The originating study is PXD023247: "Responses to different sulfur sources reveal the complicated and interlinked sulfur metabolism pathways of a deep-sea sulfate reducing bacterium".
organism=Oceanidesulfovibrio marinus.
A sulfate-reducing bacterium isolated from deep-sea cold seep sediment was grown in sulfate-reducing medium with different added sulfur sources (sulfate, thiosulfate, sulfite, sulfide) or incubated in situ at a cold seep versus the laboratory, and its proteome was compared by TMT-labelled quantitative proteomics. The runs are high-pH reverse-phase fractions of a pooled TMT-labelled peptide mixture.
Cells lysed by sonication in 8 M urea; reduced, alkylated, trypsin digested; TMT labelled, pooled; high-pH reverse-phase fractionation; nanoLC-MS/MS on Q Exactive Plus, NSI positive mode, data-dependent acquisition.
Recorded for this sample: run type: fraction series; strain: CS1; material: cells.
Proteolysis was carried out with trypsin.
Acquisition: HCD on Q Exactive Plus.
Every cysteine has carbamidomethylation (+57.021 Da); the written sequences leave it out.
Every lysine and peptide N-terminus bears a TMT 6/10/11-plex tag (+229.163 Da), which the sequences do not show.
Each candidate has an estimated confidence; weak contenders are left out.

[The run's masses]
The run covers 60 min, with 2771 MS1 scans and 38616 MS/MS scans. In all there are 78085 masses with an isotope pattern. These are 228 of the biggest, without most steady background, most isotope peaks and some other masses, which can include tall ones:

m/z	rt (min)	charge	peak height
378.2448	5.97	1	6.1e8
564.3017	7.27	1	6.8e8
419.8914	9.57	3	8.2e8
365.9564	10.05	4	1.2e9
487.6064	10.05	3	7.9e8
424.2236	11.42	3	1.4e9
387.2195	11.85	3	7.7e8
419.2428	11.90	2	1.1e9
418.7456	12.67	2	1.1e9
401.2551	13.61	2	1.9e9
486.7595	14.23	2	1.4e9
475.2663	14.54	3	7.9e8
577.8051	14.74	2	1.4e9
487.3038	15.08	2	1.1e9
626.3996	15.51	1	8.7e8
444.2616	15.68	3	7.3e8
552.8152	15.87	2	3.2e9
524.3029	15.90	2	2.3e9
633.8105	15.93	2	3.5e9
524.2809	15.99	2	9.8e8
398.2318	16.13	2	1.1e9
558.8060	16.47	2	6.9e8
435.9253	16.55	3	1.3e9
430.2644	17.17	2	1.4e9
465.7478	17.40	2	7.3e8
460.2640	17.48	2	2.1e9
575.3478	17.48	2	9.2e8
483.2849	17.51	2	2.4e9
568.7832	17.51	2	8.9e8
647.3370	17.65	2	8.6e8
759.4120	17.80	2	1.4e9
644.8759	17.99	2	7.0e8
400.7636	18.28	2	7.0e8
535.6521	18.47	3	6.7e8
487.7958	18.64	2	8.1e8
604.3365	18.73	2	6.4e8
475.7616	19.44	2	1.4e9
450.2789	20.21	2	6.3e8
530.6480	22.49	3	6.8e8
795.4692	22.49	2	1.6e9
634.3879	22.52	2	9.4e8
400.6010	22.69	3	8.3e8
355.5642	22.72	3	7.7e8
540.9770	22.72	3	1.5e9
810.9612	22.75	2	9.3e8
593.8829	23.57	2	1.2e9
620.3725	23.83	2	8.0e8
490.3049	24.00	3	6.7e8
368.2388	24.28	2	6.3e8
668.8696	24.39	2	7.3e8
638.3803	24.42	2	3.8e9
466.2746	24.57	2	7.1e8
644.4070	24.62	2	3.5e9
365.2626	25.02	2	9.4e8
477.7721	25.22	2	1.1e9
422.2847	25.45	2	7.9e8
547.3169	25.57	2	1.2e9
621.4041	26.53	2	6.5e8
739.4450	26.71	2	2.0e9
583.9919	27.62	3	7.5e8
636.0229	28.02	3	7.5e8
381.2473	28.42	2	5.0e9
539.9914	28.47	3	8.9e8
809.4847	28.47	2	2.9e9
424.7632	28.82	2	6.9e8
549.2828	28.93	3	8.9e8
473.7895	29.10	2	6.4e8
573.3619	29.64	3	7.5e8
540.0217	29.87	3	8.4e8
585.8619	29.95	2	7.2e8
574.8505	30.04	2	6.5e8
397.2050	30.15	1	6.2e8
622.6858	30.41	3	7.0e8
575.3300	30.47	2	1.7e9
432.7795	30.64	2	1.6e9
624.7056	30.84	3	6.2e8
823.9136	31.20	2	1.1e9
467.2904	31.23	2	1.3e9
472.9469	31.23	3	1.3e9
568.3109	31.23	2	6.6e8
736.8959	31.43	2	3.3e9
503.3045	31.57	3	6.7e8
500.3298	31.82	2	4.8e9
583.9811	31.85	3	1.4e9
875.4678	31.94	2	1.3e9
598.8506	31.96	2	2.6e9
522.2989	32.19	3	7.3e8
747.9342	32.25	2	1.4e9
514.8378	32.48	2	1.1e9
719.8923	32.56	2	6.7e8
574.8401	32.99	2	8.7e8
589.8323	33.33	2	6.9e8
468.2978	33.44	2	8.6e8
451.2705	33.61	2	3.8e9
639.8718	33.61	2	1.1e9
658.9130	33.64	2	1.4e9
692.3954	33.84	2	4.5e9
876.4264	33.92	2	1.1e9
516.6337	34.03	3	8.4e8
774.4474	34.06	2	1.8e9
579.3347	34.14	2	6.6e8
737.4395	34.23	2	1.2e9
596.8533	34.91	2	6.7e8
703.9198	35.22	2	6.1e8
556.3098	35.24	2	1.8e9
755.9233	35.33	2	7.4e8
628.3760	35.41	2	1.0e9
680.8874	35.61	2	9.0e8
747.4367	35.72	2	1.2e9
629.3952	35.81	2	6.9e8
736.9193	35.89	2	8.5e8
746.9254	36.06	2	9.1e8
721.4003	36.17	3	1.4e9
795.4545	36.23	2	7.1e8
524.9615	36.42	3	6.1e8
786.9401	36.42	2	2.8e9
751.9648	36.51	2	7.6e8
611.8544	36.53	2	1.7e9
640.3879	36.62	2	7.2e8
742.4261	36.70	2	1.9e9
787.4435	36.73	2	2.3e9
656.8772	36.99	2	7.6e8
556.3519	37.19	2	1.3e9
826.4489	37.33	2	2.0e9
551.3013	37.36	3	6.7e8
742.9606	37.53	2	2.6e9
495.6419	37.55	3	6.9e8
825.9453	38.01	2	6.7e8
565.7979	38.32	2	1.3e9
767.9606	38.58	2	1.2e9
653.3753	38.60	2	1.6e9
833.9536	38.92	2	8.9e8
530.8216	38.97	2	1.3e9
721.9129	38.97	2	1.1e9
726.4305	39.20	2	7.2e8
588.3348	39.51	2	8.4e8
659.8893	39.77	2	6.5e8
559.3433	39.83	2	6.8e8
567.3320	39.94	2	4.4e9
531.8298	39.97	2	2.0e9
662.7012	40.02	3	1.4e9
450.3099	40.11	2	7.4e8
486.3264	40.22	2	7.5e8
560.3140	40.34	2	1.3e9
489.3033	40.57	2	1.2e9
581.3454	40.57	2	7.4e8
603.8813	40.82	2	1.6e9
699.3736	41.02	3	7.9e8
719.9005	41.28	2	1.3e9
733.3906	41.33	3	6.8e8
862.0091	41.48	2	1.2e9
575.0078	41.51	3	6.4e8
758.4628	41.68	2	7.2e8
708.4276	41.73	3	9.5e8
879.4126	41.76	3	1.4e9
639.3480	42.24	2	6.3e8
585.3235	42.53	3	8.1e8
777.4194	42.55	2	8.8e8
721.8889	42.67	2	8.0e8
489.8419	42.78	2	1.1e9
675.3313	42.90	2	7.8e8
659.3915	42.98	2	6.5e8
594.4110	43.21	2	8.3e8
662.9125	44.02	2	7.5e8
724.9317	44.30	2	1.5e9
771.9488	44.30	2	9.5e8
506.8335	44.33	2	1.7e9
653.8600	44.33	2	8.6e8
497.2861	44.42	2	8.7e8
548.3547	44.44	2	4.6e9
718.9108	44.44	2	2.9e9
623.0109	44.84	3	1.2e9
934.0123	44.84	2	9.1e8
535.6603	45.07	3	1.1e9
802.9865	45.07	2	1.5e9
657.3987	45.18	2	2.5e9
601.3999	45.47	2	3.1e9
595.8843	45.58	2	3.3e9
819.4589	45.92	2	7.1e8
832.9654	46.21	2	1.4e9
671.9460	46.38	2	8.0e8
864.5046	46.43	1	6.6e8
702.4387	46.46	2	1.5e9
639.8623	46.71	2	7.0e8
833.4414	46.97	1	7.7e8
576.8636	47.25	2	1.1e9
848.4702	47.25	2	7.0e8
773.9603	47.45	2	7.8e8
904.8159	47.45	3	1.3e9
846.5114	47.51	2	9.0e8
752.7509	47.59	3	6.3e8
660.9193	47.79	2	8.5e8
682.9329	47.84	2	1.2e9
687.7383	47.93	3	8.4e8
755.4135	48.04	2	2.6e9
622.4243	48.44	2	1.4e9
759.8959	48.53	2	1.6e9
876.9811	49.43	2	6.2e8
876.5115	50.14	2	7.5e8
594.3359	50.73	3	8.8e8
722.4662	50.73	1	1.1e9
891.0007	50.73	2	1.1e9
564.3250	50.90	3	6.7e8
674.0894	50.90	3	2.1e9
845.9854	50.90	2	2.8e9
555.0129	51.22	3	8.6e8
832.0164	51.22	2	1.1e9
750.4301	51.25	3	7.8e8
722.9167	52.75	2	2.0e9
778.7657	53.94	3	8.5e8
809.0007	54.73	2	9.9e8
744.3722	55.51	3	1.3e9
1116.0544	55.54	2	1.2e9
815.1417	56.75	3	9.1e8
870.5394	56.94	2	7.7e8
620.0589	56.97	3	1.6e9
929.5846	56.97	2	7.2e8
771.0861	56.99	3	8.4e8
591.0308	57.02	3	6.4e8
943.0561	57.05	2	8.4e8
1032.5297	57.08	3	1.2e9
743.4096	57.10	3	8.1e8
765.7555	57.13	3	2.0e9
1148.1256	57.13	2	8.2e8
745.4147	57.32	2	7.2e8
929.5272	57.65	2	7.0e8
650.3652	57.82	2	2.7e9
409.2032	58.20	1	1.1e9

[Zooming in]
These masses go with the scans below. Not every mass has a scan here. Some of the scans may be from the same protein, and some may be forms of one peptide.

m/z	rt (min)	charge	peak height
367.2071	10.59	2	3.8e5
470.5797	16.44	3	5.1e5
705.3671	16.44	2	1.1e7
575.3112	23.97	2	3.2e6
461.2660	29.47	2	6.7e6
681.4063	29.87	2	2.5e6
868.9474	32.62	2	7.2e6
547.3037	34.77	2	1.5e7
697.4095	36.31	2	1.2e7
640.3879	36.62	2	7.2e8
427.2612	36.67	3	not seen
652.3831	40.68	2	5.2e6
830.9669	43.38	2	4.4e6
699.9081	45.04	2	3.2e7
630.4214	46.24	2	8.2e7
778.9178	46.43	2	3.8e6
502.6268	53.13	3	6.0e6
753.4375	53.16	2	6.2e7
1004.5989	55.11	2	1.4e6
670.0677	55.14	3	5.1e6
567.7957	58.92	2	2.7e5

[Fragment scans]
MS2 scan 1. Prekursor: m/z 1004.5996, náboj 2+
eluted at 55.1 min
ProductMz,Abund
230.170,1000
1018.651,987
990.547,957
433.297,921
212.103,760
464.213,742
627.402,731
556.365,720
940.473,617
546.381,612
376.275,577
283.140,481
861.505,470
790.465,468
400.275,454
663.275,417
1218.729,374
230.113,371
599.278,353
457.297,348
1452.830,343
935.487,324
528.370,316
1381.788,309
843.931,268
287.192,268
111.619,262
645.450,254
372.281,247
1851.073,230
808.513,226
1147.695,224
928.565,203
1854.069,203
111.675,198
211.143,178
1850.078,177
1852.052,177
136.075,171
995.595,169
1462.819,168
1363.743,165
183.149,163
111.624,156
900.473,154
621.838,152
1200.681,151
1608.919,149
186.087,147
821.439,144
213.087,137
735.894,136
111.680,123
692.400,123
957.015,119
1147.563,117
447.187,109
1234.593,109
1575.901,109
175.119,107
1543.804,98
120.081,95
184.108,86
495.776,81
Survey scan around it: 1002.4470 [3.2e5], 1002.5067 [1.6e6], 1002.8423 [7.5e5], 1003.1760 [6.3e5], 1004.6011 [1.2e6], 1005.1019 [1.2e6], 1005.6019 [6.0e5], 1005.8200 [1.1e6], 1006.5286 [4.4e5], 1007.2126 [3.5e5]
Assigned peaks: [(376.275, "y1 +K"), (433.297, "y2 +G"), (546.381, "y3 +L"), (645.450, "y4 +V"), (808.513, "y5 +Y"), (1018.651, "y7 +PL"), (1147.695, "y8 +E"), (1218.729, "y9 +A"), (1381.788, "y10 +Y"), (1452.830, "y11 +A"), (1608.919, "y13 +GV"), (287.192, "b1 +G"), (400.275, "b2 +I"), (457.297, "b3 +G"), (556.365, "b4 +V"), (627.402, "b5 +A"), (790.465, "b6 +Y"), (861.505, "b7 +A"), (990.547, "b8 +E"), (1200.681, "b10 +PL"), (1363.743, "b11 +Y"), (1462.819, "b12 +V"), (1575.901, "b13 +L"), (528.370, "y3-H2O"), (372.281, "a2"), (995.595, "precursor-H2O 2+"), (183.149, "int PL-CO"), (211.143, "int PL"), (136.075, "immonium Y"), (230.170, "cleaved tag")]
Sequence: GIGVAYAEPLYVLGK
Reliability: 99%

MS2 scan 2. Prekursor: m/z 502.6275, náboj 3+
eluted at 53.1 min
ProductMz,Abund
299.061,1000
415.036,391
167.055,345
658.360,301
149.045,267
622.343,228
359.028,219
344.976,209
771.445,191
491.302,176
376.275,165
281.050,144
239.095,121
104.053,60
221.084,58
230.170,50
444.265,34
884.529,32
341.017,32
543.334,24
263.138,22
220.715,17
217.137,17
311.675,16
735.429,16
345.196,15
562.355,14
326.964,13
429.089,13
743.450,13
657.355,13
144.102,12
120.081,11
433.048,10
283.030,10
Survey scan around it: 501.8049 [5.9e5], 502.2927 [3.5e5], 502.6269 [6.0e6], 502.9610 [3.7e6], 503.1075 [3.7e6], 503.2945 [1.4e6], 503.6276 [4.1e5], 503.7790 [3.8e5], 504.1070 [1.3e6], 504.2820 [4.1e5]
Assigned peaks: [(376.275, "y1 +K"), (491.302, "y2 +D"), (622.343, "y3 +M"), (311.675, "y3 2+"), (735.429, "y4 +I"), (345.196, "b1 +D"), (444.265, "b2 +V"), (543.334, "b3 +V"), (658.360, "b4 +D"), (771.445, "b5 +L"), (884.529, "b6 +I"), (743.450, "a5"), (104.053, "immonium M"), (230.170, "cleaved tag")]
Sequence: DVVDLIMDK
Reliability: 99%

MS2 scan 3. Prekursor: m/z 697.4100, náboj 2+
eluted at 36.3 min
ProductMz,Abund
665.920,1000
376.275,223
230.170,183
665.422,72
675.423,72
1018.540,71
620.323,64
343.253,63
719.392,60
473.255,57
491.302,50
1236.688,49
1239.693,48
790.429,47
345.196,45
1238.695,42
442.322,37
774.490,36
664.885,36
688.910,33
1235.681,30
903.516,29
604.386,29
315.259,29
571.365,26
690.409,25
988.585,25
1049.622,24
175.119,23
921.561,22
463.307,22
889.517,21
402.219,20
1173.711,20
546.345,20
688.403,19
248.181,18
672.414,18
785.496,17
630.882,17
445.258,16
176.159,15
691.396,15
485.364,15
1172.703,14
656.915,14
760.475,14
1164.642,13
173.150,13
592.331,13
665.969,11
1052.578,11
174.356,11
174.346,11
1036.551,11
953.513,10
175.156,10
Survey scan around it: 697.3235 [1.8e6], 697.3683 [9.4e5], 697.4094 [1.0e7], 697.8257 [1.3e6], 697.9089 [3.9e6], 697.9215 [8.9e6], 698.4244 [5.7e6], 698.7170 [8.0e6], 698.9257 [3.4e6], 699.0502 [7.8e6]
Assigned peaks: [(376.275, "y1 +K"), (491.302, "y2 +D"), (604.386, "y3 +I"), (675.423, "y4 +A"), (774.490, "y5 +V"), (921.561, "y6 +F"), (1049.622, "y8 +GA"), (345.196, "b1 +D"), (402.219, "b2 +G"), (473.255, "b3 +A"), (620.323, "b4 +F"), (719.392, "b5 +V"), (790.429, "b6 +A"), (903.516, "b7 +I"), (1018.540, "b8 +D"), (445.258, "a3"), (592.331, "a4"), (691.396, "a5"), (688.403, "precursor-H2O 2+"), (230.170, "cleaved tag")]
Sequence: DGAFVAIDK
Reliability: 99%

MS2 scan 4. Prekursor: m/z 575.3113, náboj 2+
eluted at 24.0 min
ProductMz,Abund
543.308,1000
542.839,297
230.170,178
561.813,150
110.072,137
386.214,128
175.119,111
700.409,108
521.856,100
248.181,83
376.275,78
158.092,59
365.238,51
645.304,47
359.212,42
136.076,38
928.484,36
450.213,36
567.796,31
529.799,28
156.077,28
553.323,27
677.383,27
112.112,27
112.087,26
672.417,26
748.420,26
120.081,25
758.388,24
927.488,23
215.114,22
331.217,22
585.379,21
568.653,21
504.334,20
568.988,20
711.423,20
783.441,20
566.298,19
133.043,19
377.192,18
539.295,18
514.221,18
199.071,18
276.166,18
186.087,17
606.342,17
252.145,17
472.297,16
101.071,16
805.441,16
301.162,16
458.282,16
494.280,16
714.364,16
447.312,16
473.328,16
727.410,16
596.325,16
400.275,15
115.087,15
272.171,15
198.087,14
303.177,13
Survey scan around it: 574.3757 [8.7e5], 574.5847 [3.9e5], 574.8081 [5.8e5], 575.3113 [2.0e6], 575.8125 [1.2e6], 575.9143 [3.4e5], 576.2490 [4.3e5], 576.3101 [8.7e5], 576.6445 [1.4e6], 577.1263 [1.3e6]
Assigned peaks: [(175.119, "y1 +R"), (303.177, "y3 +AG"), (450.213, "y4 +M(ox)"), (359.212, "b1 +E"), (472.297, "b2 +L"), (585.379, "b3 +L"), (700.409, "b4 +D"), (158.092, "y1-NH3"), (215.114, "y2-NH3"), (386.214, "y4-CH4SO"), (727.410, "y7-CH4SO"), (783.441, "b5-CH4SO"), (331.217, "a1"), (672.417, "a4"), (543.308, "precursor-CH4SO 2+"), (566.298, "precursor-H2O 2+"), (112.087, "immonium R-NH3"), (230.170, "cleaved tag")]
Sequence: ELLDM(ox)AGR
Reliability: 90%

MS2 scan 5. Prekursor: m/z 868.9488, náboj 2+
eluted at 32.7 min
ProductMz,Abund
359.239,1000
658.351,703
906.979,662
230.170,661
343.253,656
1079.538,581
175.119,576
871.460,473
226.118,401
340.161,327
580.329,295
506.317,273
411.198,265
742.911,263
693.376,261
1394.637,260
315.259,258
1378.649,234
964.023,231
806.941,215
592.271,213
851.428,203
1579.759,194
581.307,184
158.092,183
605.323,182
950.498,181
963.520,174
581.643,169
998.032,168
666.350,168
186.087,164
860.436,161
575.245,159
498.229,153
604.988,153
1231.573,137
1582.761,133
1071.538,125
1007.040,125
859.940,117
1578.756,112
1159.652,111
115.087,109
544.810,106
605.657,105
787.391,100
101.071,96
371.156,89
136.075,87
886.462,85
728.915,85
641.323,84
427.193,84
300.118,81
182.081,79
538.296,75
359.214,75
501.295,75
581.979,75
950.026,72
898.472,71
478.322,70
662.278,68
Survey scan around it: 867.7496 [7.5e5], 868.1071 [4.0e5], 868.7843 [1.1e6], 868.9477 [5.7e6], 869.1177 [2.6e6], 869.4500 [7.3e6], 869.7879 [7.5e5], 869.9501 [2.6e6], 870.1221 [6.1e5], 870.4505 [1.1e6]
Assigned peaks: [(175.119, "y1 +R"), (359.239, "y3 +AL"), (658.351, "y6 +PSD"), (787.391, "y7 +E"), (886.462, "y8 +V"), (1071.538, "y10 +GQ"), (1231.573, "y11 +C"), (1394.637, "y12 +Y"), (343.253, "b1 +L"), (506.317, "b2 +Y"), (666.350, "b3 +C"), (851.428, "b5 +GQ"), (950.498, "b6 +V"), (1079.538, "b7 +E"), (1378.649, "b10 +PSD"), (158.092, "y1-NH3"), (641.323, "y6-NH3"), (315.259, "a1"), (478.322, "a2"), (859.940, "precursor-H2O 2+"), (860.436, "precursor-NH3 2+"), (186.087, "int GQ"), (300.118, "int PSD"), (371.156, "int PSDA"), (101.071, "immonium Q"), (136.075, "immonium Y"), (230.170, "cleaved tag")]
Sequence: LYCGQVEPSDALR
Reliability: 99%

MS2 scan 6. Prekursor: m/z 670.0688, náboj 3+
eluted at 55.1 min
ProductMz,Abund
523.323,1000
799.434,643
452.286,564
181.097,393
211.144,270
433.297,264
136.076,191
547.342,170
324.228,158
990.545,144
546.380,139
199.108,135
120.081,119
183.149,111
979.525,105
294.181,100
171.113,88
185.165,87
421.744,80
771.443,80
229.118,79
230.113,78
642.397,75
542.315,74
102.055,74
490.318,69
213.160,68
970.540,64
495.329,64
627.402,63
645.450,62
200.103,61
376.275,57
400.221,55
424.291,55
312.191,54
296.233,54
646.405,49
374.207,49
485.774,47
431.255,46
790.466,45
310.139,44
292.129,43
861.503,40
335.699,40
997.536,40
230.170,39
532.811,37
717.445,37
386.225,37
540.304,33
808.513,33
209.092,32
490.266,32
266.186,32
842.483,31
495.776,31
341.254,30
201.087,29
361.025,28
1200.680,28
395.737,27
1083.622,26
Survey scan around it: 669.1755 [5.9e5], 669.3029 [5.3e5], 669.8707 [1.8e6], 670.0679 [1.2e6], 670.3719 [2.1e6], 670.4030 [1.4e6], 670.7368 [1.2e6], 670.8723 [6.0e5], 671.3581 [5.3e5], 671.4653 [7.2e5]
The same neutral mass as scan 1, in a different charge state and at about the same time. Shared peaks include that scan's b7, b8, b10, y1, y2, y3, y4 and y5.
Assigned peaks: [(376.275, "y1 +K"), (433.297, "y2 +G"), (546.380, "y3 +L"), (645.450, "y4 +V"), (808.513, "y5 +Y"), (627.402, "b5"), (790.466, "b6 +Y"), (861.503, "b7 +A"), (990.545, "b8 +E"), (1200.680, "b10 +PL"), (102.055, "immonium E"), (136.076, "immonium Y"), (230.170, "cleaved tag")]
Sequence: GIGVAYAEPLYVLGK
Reliability: 99%

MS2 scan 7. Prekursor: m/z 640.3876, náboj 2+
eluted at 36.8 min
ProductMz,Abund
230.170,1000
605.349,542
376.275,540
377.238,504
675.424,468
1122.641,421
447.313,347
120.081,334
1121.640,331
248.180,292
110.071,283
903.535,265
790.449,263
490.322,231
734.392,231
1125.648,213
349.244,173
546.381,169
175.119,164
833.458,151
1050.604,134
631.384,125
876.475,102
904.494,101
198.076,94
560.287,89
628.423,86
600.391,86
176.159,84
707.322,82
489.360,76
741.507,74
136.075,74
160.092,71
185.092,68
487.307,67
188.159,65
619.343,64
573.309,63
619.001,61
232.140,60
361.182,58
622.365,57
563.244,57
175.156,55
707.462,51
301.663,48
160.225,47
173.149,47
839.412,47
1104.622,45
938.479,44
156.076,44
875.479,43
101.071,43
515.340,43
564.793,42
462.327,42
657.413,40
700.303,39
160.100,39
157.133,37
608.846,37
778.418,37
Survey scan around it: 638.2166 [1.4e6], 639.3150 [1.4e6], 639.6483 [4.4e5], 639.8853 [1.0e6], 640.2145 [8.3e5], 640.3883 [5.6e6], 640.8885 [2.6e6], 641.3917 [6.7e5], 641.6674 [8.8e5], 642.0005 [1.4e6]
Assigned peaks: [(376.275, "y1 +K"), (447.313, "y2 +A"), (546.381, "y3 +V"), (675.424, "y4 +E"), (790.449, "y5 +D"), (903.535, "y6 +I"), (377.238, "b1 +F"), (490.322, "b2 +I"), (605.349, "b3 +D"), (734.392, "b4 +E"), (833.458, "b5 +V"), (904.494, "b6 +A"), (657.413, "y4-H2O"), (349.244, "a1"), (462.327, "a2"), (631.384, "precursor-H2O 2+"), (120.081, "immonium F"), (230.170, "cleaved tag")]
Sequence: FIDEVAK
Reliability: 99%
Probable co-eluting peptide: GGTDM(ox)FADPSFQLGAR [z=3] - y1 175.119, b4 560.287, b5 707.322, y7 778.418, y8 875.479

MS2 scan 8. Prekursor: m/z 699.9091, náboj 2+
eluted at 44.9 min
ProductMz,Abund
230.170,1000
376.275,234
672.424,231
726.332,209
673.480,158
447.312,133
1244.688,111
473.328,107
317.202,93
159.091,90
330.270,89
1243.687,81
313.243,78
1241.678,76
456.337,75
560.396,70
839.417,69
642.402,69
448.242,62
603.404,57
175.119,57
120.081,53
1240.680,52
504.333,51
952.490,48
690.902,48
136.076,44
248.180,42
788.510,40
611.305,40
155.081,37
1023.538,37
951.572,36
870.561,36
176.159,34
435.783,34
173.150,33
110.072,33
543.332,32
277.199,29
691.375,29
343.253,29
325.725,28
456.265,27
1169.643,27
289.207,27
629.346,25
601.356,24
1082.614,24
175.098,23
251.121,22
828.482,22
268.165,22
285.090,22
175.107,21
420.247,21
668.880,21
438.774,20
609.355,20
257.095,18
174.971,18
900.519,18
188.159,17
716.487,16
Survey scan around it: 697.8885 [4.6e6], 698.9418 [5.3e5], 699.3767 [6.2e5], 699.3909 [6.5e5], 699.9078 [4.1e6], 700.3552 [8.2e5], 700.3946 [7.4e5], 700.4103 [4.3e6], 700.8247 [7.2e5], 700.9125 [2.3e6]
Assigned peaks: [(376.275, "y1 +K"), (447.312, "y2 +A"), (560.396, "y3 +L"), (673.480, "y4 +L"), (788.510, "y5 +D"), (951.572, "y6 +Y"), (1082.614, "y7 +M"), (317.202, "b1 +S"), (448.242, "b2 +M"), (611.305, "b3 +Y"), (726.332, "b4 +D"), (839.417, "b5 +L"), (1023.538, "b7 +LA"), (289.207, "a1"), (420.247, "a2"), (690.902, "precursor-H2O 2+"), (136.076, "immonium Y"), (230.170, "cleaved tag")]
Sequence: SMYDLLAK
Reliability: 99%

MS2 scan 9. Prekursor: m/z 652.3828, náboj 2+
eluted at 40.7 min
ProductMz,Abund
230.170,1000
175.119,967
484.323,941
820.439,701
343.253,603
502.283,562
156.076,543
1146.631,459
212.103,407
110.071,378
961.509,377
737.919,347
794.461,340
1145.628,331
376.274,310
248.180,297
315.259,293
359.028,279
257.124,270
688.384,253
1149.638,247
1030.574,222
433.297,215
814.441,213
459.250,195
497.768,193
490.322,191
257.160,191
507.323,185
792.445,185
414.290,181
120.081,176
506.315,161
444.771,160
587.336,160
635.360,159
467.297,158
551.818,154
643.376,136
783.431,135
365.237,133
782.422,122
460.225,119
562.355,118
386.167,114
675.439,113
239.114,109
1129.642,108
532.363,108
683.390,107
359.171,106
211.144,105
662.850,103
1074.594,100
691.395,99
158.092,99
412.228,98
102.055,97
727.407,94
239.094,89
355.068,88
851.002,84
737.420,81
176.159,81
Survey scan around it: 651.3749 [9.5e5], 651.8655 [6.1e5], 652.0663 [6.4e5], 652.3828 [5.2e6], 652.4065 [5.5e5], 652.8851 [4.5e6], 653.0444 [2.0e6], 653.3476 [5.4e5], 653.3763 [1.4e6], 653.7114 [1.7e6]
Assigned peaks: [(175.119, "y1 +R"), (484.323, "y4 +PLV"), (727.407, "y7 +GGE"), (814.441, "y8 +S"), (961.509, "y9 +F"), (343.253, "b1 +L"), (490.322, "b2 +F"), (691.395, "b5 +SGG"), (820.439, "b6 +E"), (1030.574, "b8 +PL"), (1129.642, "b9 +V"), (158.092, "y1-NH3"), (257.160, "y2-NH3"), (467.297, "y4-NH3"), (315.259, "a1"), (792.445, "a6"), (643.376, "precursor-H2O 2+"), (102.055, "immonium E"), (120.081, "immonium F"), (230.170, "cleaved tag")]
Sequence: LFSGGEPLVR
Reliability: 99%

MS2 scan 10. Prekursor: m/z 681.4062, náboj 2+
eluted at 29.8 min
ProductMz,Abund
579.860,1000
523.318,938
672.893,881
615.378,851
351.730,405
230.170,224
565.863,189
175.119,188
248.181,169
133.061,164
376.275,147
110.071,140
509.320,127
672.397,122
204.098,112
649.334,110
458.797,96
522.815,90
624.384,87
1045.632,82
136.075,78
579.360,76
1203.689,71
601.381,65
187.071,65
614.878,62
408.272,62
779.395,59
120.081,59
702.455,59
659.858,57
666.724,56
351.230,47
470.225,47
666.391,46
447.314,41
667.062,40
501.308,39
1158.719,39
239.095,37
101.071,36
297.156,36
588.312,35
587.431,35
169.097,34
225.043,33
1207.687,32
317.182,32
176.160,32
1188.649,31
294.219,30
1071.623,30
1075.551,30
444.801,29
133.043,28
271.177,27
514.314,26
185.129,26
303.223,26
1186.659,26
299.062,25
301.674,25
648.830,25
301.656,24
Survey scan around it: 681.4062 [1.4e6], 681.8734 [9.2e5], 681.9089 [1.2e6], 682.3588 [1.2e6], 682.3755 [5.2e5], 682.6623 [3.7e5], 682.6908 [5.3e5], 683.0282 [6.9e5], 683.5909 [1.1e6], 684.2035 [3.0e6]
Assigned peaks: [(133.061, "y1 +N"), (204.098, "y2 +A"), (317.182, "y3 +L"), (587.431, "b1 +K"), (702.455, "b2 +D"), (458.797, "b4 2+ +LT"), (1045.632, "b5 +E"), (523.318, "b5 2+"), (1158.719, "b6 +L"), (579.860, "b6 2+"), (615.378, "b7 2+ +A"), (187.071, "y2-NH3"), (514.314, "b5-H2O 2+"), (672.397, "precursor-H2O 2+"), (672.893, "precursor-NH3 2+"), (185.129, "int LA"), (230.170, "cleaved tag")]
Sequence: KDLTELAN
Reliability: 99%

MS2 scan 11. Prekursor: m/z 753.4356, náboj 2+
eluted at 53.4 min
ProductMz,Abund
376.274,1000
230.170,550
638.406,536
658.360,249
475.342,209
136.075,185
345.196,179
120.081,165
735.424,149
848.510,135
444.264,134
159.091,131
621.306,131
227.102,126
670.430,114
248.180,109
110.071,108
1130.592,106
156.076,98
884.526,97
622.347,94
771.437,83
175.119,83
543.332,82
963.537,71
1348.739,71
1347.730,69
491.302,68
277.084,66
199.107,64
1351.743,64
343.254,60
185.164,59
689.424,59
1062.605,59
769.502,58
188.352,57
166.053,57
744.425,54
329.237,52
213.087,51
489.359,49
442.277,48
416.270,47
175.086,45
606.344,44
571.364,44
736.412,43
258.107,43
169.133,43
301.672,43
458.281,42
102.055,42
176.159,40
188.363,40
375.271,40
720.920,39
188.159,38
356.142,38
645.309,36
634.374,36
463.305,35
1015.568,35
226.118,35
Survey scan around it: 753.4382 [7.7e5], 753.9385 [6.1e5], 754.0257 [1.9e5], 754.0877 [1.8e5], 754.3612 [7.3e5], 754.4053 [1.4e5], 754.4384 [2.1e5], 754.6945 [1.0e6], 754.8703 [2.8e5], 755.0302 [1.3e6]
The same neutral mass as scan 2, at another charge and at about the same time. Shared peaks include scan 2's b3, b4, b5, b6, y1, y2, y3 and y4.
Assigned peaks: [(376.274, "y1 +K"), (491.302, "y2 +D"), (622.347, "y3 +M"), (735.424, "y4 +I"), (848.510, "y5 +L"), (963.537, "y6 +D"), (1062.605, "y7 +V"), (345.196, "b1 +D"), (444.264, "b2 +V"), (543.332, "b3 +V"), (658.360, "b4 +D"), (771.437, "b5 +L"), (884.526, "b6 +I"), (1015.568, "b7 +M"), (1130.592, "b8 +D"), (416.270, "a2"), (744.425, "precursor-H2O 2+"), (230.170, "cleaved tag")]
Sequence: DVVDLIMDK
Reliability: 99%

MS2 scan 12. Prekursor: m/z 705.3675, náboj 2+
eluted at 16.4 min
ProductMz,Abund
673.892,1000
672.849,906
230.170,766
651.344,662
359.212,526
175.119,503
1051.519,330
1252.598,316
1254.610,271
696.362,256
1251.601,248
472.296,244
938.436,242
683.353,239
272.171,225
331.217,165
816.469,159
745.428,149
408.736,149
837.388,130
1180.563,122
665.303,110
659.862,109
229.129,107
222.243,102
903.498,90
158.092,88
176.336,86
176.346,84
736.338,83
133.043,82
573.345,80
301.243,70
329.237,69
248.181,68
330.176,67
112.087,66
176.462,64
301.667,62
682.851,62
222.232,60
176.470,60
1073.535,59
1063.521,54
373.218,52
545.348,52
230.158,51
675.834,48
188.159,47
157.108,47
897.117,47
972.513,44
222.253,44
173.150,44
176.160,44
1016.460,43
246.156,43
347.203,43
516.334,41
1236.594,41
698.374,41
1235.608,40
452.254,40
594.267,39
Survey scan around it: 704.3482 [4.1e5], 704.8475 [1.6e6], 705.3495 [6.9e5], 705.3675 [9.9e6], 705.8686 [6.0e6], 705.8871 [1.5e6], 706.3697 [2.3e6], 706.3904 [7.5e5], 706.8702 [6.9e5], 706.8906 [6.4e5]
Assigned peaks: [(175.119, "y1 +R"), (246.156, "y2 +A"), (347.203, "y3 +T"), (594.267, "y5 +SC"), (665.303, "y6 +A"), (736.338, "y7 +A"), (837.388, "y8 +T"), (938.436, "y9 +T"), (1051.519, "y10 +L"), (359.212, "b1 +E"), (472.296, "b2 +L"), (573.345, "b3 +T"), (745.428, "b5 +TA"), (816.469, "b6 +A"), (903.498, "b7 +S"), (1063.521, "b8 +C"), (1235.608, "b10 +TA"), (157.108, "y1-H2O"), (158.092, "y1-NH3"), (229.129, "y2-NH3"), (330.176, "y3-NH3"), (331.217, "a1"), (545.348, "a3"), (696.362, "precursor-H2O 2+"), (112.087, "immonium R-NH3"), (133.043, "immonium C(cam)"), (230.170, "cleaved tag")]
Sequence: ELTTAASCTAR
Reliability: 99%

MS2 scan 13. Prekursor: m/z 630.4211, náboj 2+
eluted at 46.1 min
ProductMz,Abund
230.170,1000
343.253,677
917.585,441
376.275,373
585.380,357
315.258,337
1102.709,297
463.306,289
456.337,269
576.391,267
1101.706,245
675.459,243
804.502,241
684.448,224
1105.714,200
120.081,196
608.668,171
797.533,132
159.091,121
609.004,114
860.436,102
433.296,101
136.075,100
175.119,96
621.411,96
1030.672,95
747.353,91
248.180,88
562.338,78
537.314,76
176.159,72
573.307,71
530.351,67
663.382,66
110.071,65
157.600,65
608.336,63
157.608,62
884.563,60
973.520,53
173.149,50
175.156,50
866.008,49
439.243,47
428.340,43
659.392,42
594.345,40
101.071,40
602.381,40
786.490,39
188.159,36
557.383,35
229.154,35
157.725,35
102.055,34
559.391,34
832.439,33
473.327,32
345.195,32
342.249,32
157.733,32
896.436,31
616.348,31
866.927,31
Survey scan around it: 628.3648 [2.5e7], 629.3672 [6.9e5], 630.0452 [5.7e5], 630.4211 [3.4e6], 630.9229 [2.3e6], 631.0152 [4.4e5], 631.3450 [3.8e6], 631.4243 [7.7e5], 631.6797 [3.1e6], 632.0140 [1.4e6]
Assigned peaks: [(376.275, "y1 +K"), (463.306, "y2 +S"), (576.391, "y3 +L"), (675.459, "y4 +V"), (804.502, "y5 +E"), (917.585, "y6 +I"), (343.253, "b1 +I"), (456.337, "b2 +I"), (585.380, "b3 +E"), (684.448, "b4 +V"), (797.533, "b5 +L"), (884.563, "b6 +S"), (786.490, "y5-H2O"), (315.258, "a1"), (428.340, "a2"), (557.383, "a3"), (621.411, "precursor-H2O 2+"), (102.055, "immonium E"), (230.170, "cleaved tag")]
Sequence: IIEVLSK
Reliability: 99%

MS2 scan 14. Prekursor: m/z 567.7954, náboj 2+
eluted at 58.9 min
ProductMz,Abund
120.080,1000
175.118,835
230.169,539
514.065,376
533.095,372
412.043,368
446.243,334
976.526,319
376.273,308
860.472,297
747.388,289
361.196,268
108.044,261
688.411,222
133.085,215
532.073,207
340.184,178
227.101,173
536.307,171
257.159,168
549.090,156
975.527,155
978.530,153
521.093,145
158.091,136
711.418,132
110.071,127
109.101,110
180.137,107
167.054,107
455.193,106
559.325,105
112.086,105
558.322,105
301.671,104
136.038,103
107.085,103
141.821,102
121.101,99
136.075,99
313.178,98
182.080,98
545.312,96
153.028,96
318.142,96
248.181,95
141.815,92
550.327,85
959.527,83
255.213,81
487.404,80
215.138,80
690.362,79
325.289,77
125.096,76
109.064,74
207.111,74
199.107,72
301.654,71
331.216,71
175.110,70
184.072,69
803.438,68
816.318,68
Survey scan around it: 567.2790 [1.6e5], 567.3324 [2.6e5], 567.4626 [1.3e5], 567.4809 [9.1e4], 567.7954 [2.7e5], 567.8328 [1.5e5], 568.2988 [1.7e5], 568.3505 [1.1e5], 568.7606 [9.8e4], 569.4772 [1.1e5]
Assigned peaks: none
Sequence: no reliable match

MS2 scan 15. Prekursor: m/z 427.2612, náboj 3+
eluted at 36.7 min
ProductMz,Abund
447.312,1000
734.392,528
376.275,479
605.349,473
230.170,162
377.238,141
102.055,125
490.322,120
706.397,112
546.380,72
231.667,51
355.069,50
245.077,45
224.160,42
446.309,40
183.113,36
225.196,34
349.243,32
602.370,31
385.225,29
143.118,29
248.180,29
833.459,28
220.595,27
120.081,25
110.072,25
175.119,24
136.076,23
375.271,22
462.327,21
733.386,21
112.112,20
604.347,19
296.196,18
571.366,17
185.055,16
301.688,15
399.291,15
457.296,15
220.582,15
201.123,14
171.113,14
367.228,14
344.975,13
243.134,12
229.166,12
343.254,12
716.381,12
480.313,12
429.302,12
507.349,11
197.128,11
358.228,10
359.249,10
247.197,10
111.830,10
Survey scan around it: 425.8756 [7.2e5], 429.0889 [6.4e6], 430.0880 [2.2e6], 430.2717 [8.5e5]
The same neutral mass as scan 7, at another charge and at about the same time. The peaks in common include that scan's b1, b2, b3, b4, b5, y1, y2 and y3.
Assigned peaks: [(376.275, "y1 +K"), (447.312, "y2 +A"), (224.160, "y2 2+"), (546.380, "y3 +V"), (377.238, "b1 +F"), (490.322, "b2 +I"), (605.349, "b3 +D"), (734.392, "b4 +E"), (833.459, "b5 +V"), (359.249, "y1-NH3"), (429.302, "y2-H2O"), (716.381, "b4-H2O"), (349.243, "a1"), (462.327, "a2"), (706.397, "a4"), (143.118, "int VA-CO"), (171.113, "int VA"), (245.077, "int DE"), (102.055, "immonium E"), (120.081, "immonium F"), (230.170, "cleaved tag")]
Sequence: FIDEVAK
Reliability: 99%

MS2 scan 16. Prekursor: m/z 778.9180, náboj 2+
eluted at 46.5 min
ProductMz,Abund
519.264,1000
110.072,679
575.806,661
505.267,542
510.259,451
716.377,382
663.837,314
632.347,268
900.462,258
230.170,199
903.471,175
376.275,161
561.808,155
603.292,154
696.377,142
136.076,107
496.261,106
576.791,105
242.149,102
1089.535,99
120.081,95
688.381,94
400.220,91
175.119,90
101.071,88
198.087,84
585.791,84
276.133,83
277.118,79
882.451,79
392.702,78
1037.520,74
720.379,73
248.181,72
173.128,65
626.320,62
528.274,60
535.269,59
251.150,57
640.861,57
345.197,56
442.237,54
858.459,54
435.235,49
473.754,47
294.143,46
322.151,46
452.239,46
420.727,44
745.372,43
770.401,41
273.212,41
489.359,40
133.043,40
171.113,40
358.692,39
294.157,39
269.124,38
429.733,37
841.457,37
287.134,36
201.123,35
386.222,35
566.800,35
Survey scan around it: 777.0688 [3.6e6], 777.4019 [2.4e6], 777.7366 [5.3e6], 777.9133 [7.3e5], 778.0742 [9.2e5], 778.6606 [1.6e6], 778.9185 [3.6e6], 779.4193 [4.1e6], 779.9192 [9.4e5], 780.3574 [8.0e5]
Assigned peaks: [(294.143, "y2 +QF"), (841.457, "y7"), (345.197, "b1 +D"), (603.292, "b4 +SGN"), (716.377, "b5 +L"), (900.462, "b7 +PS"), (1037.520, "b8 +H"), (519.264, "b8 2+"), (575.806, "b9 2+ +L"), (632.347, "b10 2+ +L"), (696.377, "b11 2+ +Q"), (276.133, "y2-H2O"), (277.118, "y2-NH3"), (882.451, "b7-H2O"), (510.259, "b8-H2O 2+"), (566.800, "b9-H2O 2+"), (688.381, "a5"), (770.401, "precursor-NH3 2+"), (242.149, "int LQ"), (251.150, "int HL"), (322.151, "int PSH"), (435.235, "int LPSH"), (101.071, "immonium Q"), (110.072, "immonium H"), (120.081, "immonium F"), (230.170, "cleaved tag")]
Sequence: DSGNLPSHLLQF
Reliability: 99%

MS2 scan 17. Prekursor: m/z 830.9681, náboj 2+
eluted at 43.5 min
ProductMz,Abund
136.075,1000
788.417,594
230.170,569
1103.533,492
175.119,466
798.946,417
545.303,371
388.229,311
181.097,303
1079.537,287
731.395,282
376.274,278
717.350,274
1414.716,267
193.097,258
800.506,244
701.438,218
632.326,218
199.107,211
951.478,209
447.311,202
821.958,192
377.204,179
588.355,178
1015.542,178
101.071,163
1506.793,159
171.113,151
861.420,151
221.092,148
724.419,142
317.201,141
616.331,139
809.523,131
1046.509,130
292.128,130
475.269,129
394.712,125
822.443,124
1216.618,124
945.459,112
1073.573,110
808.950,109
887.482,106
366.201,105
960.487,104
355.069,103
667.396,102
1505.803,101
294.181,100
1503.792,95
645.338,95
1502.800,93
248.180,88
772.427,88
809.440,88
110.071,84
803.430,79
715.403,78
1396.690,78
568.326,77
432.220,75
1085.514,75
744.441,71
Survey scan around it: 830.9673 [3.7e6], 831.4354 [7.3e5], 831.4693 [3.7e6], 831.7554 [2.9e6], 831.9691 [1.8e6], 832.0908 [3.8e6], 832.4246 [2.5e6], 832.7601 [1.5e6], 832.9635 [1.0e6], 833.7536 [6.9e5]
Assigned peaks: [(175.119, "y1 +R"), (388.229, "y4 +GGV"), (861.420, "y8"), (960.487, "y9 +V"), (1073.573, "y10 +L"), (317.201, "b1 +S"), (475.269, "b3 +GT"), (588.355, "b4 +L"), (701.438, "b5 +L"), (800.506, "b6 +V"), (821.958, "precursor-H2O 2+"), (822.443, "precursor-NH3 2+"), (230.170, "cleaved tag")]
Sequence: SGTLLVWTGEGGVR
Reliability: 99%
Probable co-eluting peptide: M(ox)PSAVGYQPTLGTDLGDLQER [z=3] - y3 432.220, y4 545.303, b4 632.326, y6 717.350, b5 731.395, b6 788.417, y8 945.459, b7 951.478, y9 1046.509, b8 1079.537, y10 1103.533, y11 1216.618, y13 1414.716

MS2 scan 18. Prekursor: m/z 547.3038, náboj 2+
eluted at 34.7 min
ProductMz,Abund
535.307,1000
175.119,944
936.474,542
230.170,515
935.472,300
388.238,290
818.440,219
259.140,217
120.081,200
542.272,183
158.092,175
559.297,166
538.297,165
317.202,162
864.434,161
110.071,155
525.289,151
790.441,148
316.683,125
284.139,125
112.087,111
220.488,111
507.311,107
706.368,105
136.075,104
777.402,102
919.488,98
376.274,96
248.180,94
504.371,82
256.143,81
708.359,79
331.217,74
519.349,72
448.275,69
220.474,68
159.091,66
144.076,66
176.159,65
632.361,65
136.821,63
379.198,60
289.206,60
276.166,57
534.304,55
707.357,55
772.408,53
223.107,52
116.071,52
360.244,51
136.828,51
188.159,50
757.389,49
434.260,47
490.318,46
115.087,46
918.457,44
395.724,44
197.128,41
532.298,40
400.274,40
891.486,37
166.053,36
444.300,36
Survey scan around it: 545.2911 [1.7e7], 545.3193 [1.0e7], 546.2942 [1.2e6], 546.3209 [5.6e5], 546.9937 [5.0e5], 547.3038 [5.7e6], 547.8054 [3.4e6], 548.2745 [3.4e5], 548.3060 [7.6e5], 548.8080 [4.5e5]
Assigned peaks: [(175.119, "y1 +R"), (276.166, "y2 +T"), (559.297, "y4 +PW"), (706.368, "y5 +F"), (777.402, "y6 +A"), (317.202, "b1 +S"), (388.238, "b2 +A"), (535.307, "b3 +F"), (632.361, "b4 +P"), (818.440, "b5 +W"), (919.488, "b6 +T"), (158.092, "y1-NH3"), (259.140, "y2-NH3"), (542.272, "y4-NH3"), (289.206, "a1"), (360.244, "a2"), (507.311, "a3"), (790.441, "a5"), (891.486, "a6"), (538.297, "precursor-H2O 2+"), (256.143, "int PW-CO"), (284.139, "int PW"), (112.087, "immonium R-NH3"), (120.081, "immonium F"), (159.091, "immonium W"), (230.170, "cleaved tag")]
Sequence: SAFPWTR
Reliability: 99%

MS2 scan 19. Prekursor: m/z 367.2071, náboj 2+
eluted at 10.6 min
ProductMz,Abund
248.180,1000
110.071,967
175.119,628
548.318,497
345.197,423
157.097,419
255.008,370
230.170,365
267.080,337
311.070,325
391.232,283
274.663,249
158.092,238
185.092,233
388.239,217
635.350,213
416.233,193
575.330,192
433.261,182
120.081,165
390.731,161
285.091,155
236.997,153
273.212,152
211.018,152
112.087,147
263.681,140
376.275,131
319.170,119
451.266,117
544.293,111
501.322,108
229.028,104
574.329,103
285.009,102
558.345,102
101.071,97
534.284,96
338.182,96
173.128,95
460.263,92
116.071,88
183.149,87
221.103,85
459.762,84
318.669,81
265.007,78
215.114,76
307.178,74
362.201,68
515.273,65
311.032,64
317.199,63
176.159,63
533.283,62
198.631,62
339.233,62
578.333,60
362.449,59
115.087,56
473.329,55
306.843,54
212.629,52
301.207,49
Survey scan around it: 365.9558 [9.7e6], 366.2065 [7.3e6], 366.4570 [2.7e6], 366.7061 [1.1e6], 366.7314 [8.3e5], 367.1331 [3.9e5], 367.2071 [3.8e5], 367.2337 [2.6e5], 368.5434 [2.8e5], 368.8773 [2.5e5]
Assigned peaks: none
Sequence: no reliable match

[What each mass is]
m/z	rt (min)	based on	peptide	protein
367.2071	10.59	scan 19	not assigned	-
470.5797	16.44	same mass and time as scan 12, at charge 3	ELTTAASCTAR	mnmA
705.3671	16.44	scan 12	ELTTAASCTAR	mnmA
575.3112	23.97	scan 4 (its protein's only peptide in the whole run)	ELLDM(ox)AGR	diguanylate cyclase (A0A6P1ZJF7) (rests on one peptide)
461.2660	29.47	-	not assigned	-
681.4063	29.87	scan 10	KDLTELAN	ahbC
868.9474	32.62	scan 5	LYCGQVEPSDALR	ahbC
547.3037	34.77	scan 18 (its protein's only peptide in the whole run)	SAFPWTR	Class I SAM-dependent methyltransferase (A0ABX6NJ15) (rests on one peptide)
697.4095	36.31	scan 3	DGAFVAIDK	cas1e
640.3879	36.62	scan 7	FIDEVAK	pyk
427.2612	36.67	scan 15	FIDEVAK	pyk
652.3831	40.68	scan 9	LFSGGEPLVR	ahbC
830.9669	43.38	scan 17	SGTLLVWTGEGGVR	cas1e
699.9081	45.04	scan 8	SMYDLLAK	cas1e
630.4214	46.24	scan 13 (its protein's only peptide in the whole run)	IIEVLSK	General secretion pathway protein GspE (A0ABX6NL46) (rests on one peptide)
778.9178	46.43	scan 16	DSGNLPSHLLQF	ahbC
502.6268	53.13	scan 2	DVVDLIMDK	ahbC
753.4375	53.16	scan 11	DVVDLIMDK	ahbC
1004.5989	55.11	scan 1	GIGVAYAEPLYVLGK	mnmA
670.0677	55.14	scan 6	GIGVAYAEPLYVLGK	mnmA
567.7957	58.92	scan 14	not assigned	-

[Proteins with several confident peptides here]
- Scans 1, 6 and 12: 2 peptides of tRNA-specific 2-thiouridylase MnmA (mnmA, A0ABX6NMF9). These scans cover residues 285-299 and 312-322 of its 397 residues.
- Scans 2, 5, 9, 10, 11 and 16: 5 peptides of Pre-heme d1 synthase (ahbC, A0A6P1ZKS9). These scans cover residues 7-19, 23-34, 91-108 and 235-243 of its 395 residues.
- Scans 3, 8 and 17: 3 peptides of CRISPR-associated endonuclease Cas1 (cas1e, A0ABX6NCQ3). These scans cover residues 28-36, 70-83 and 146-153 of its 303 residues.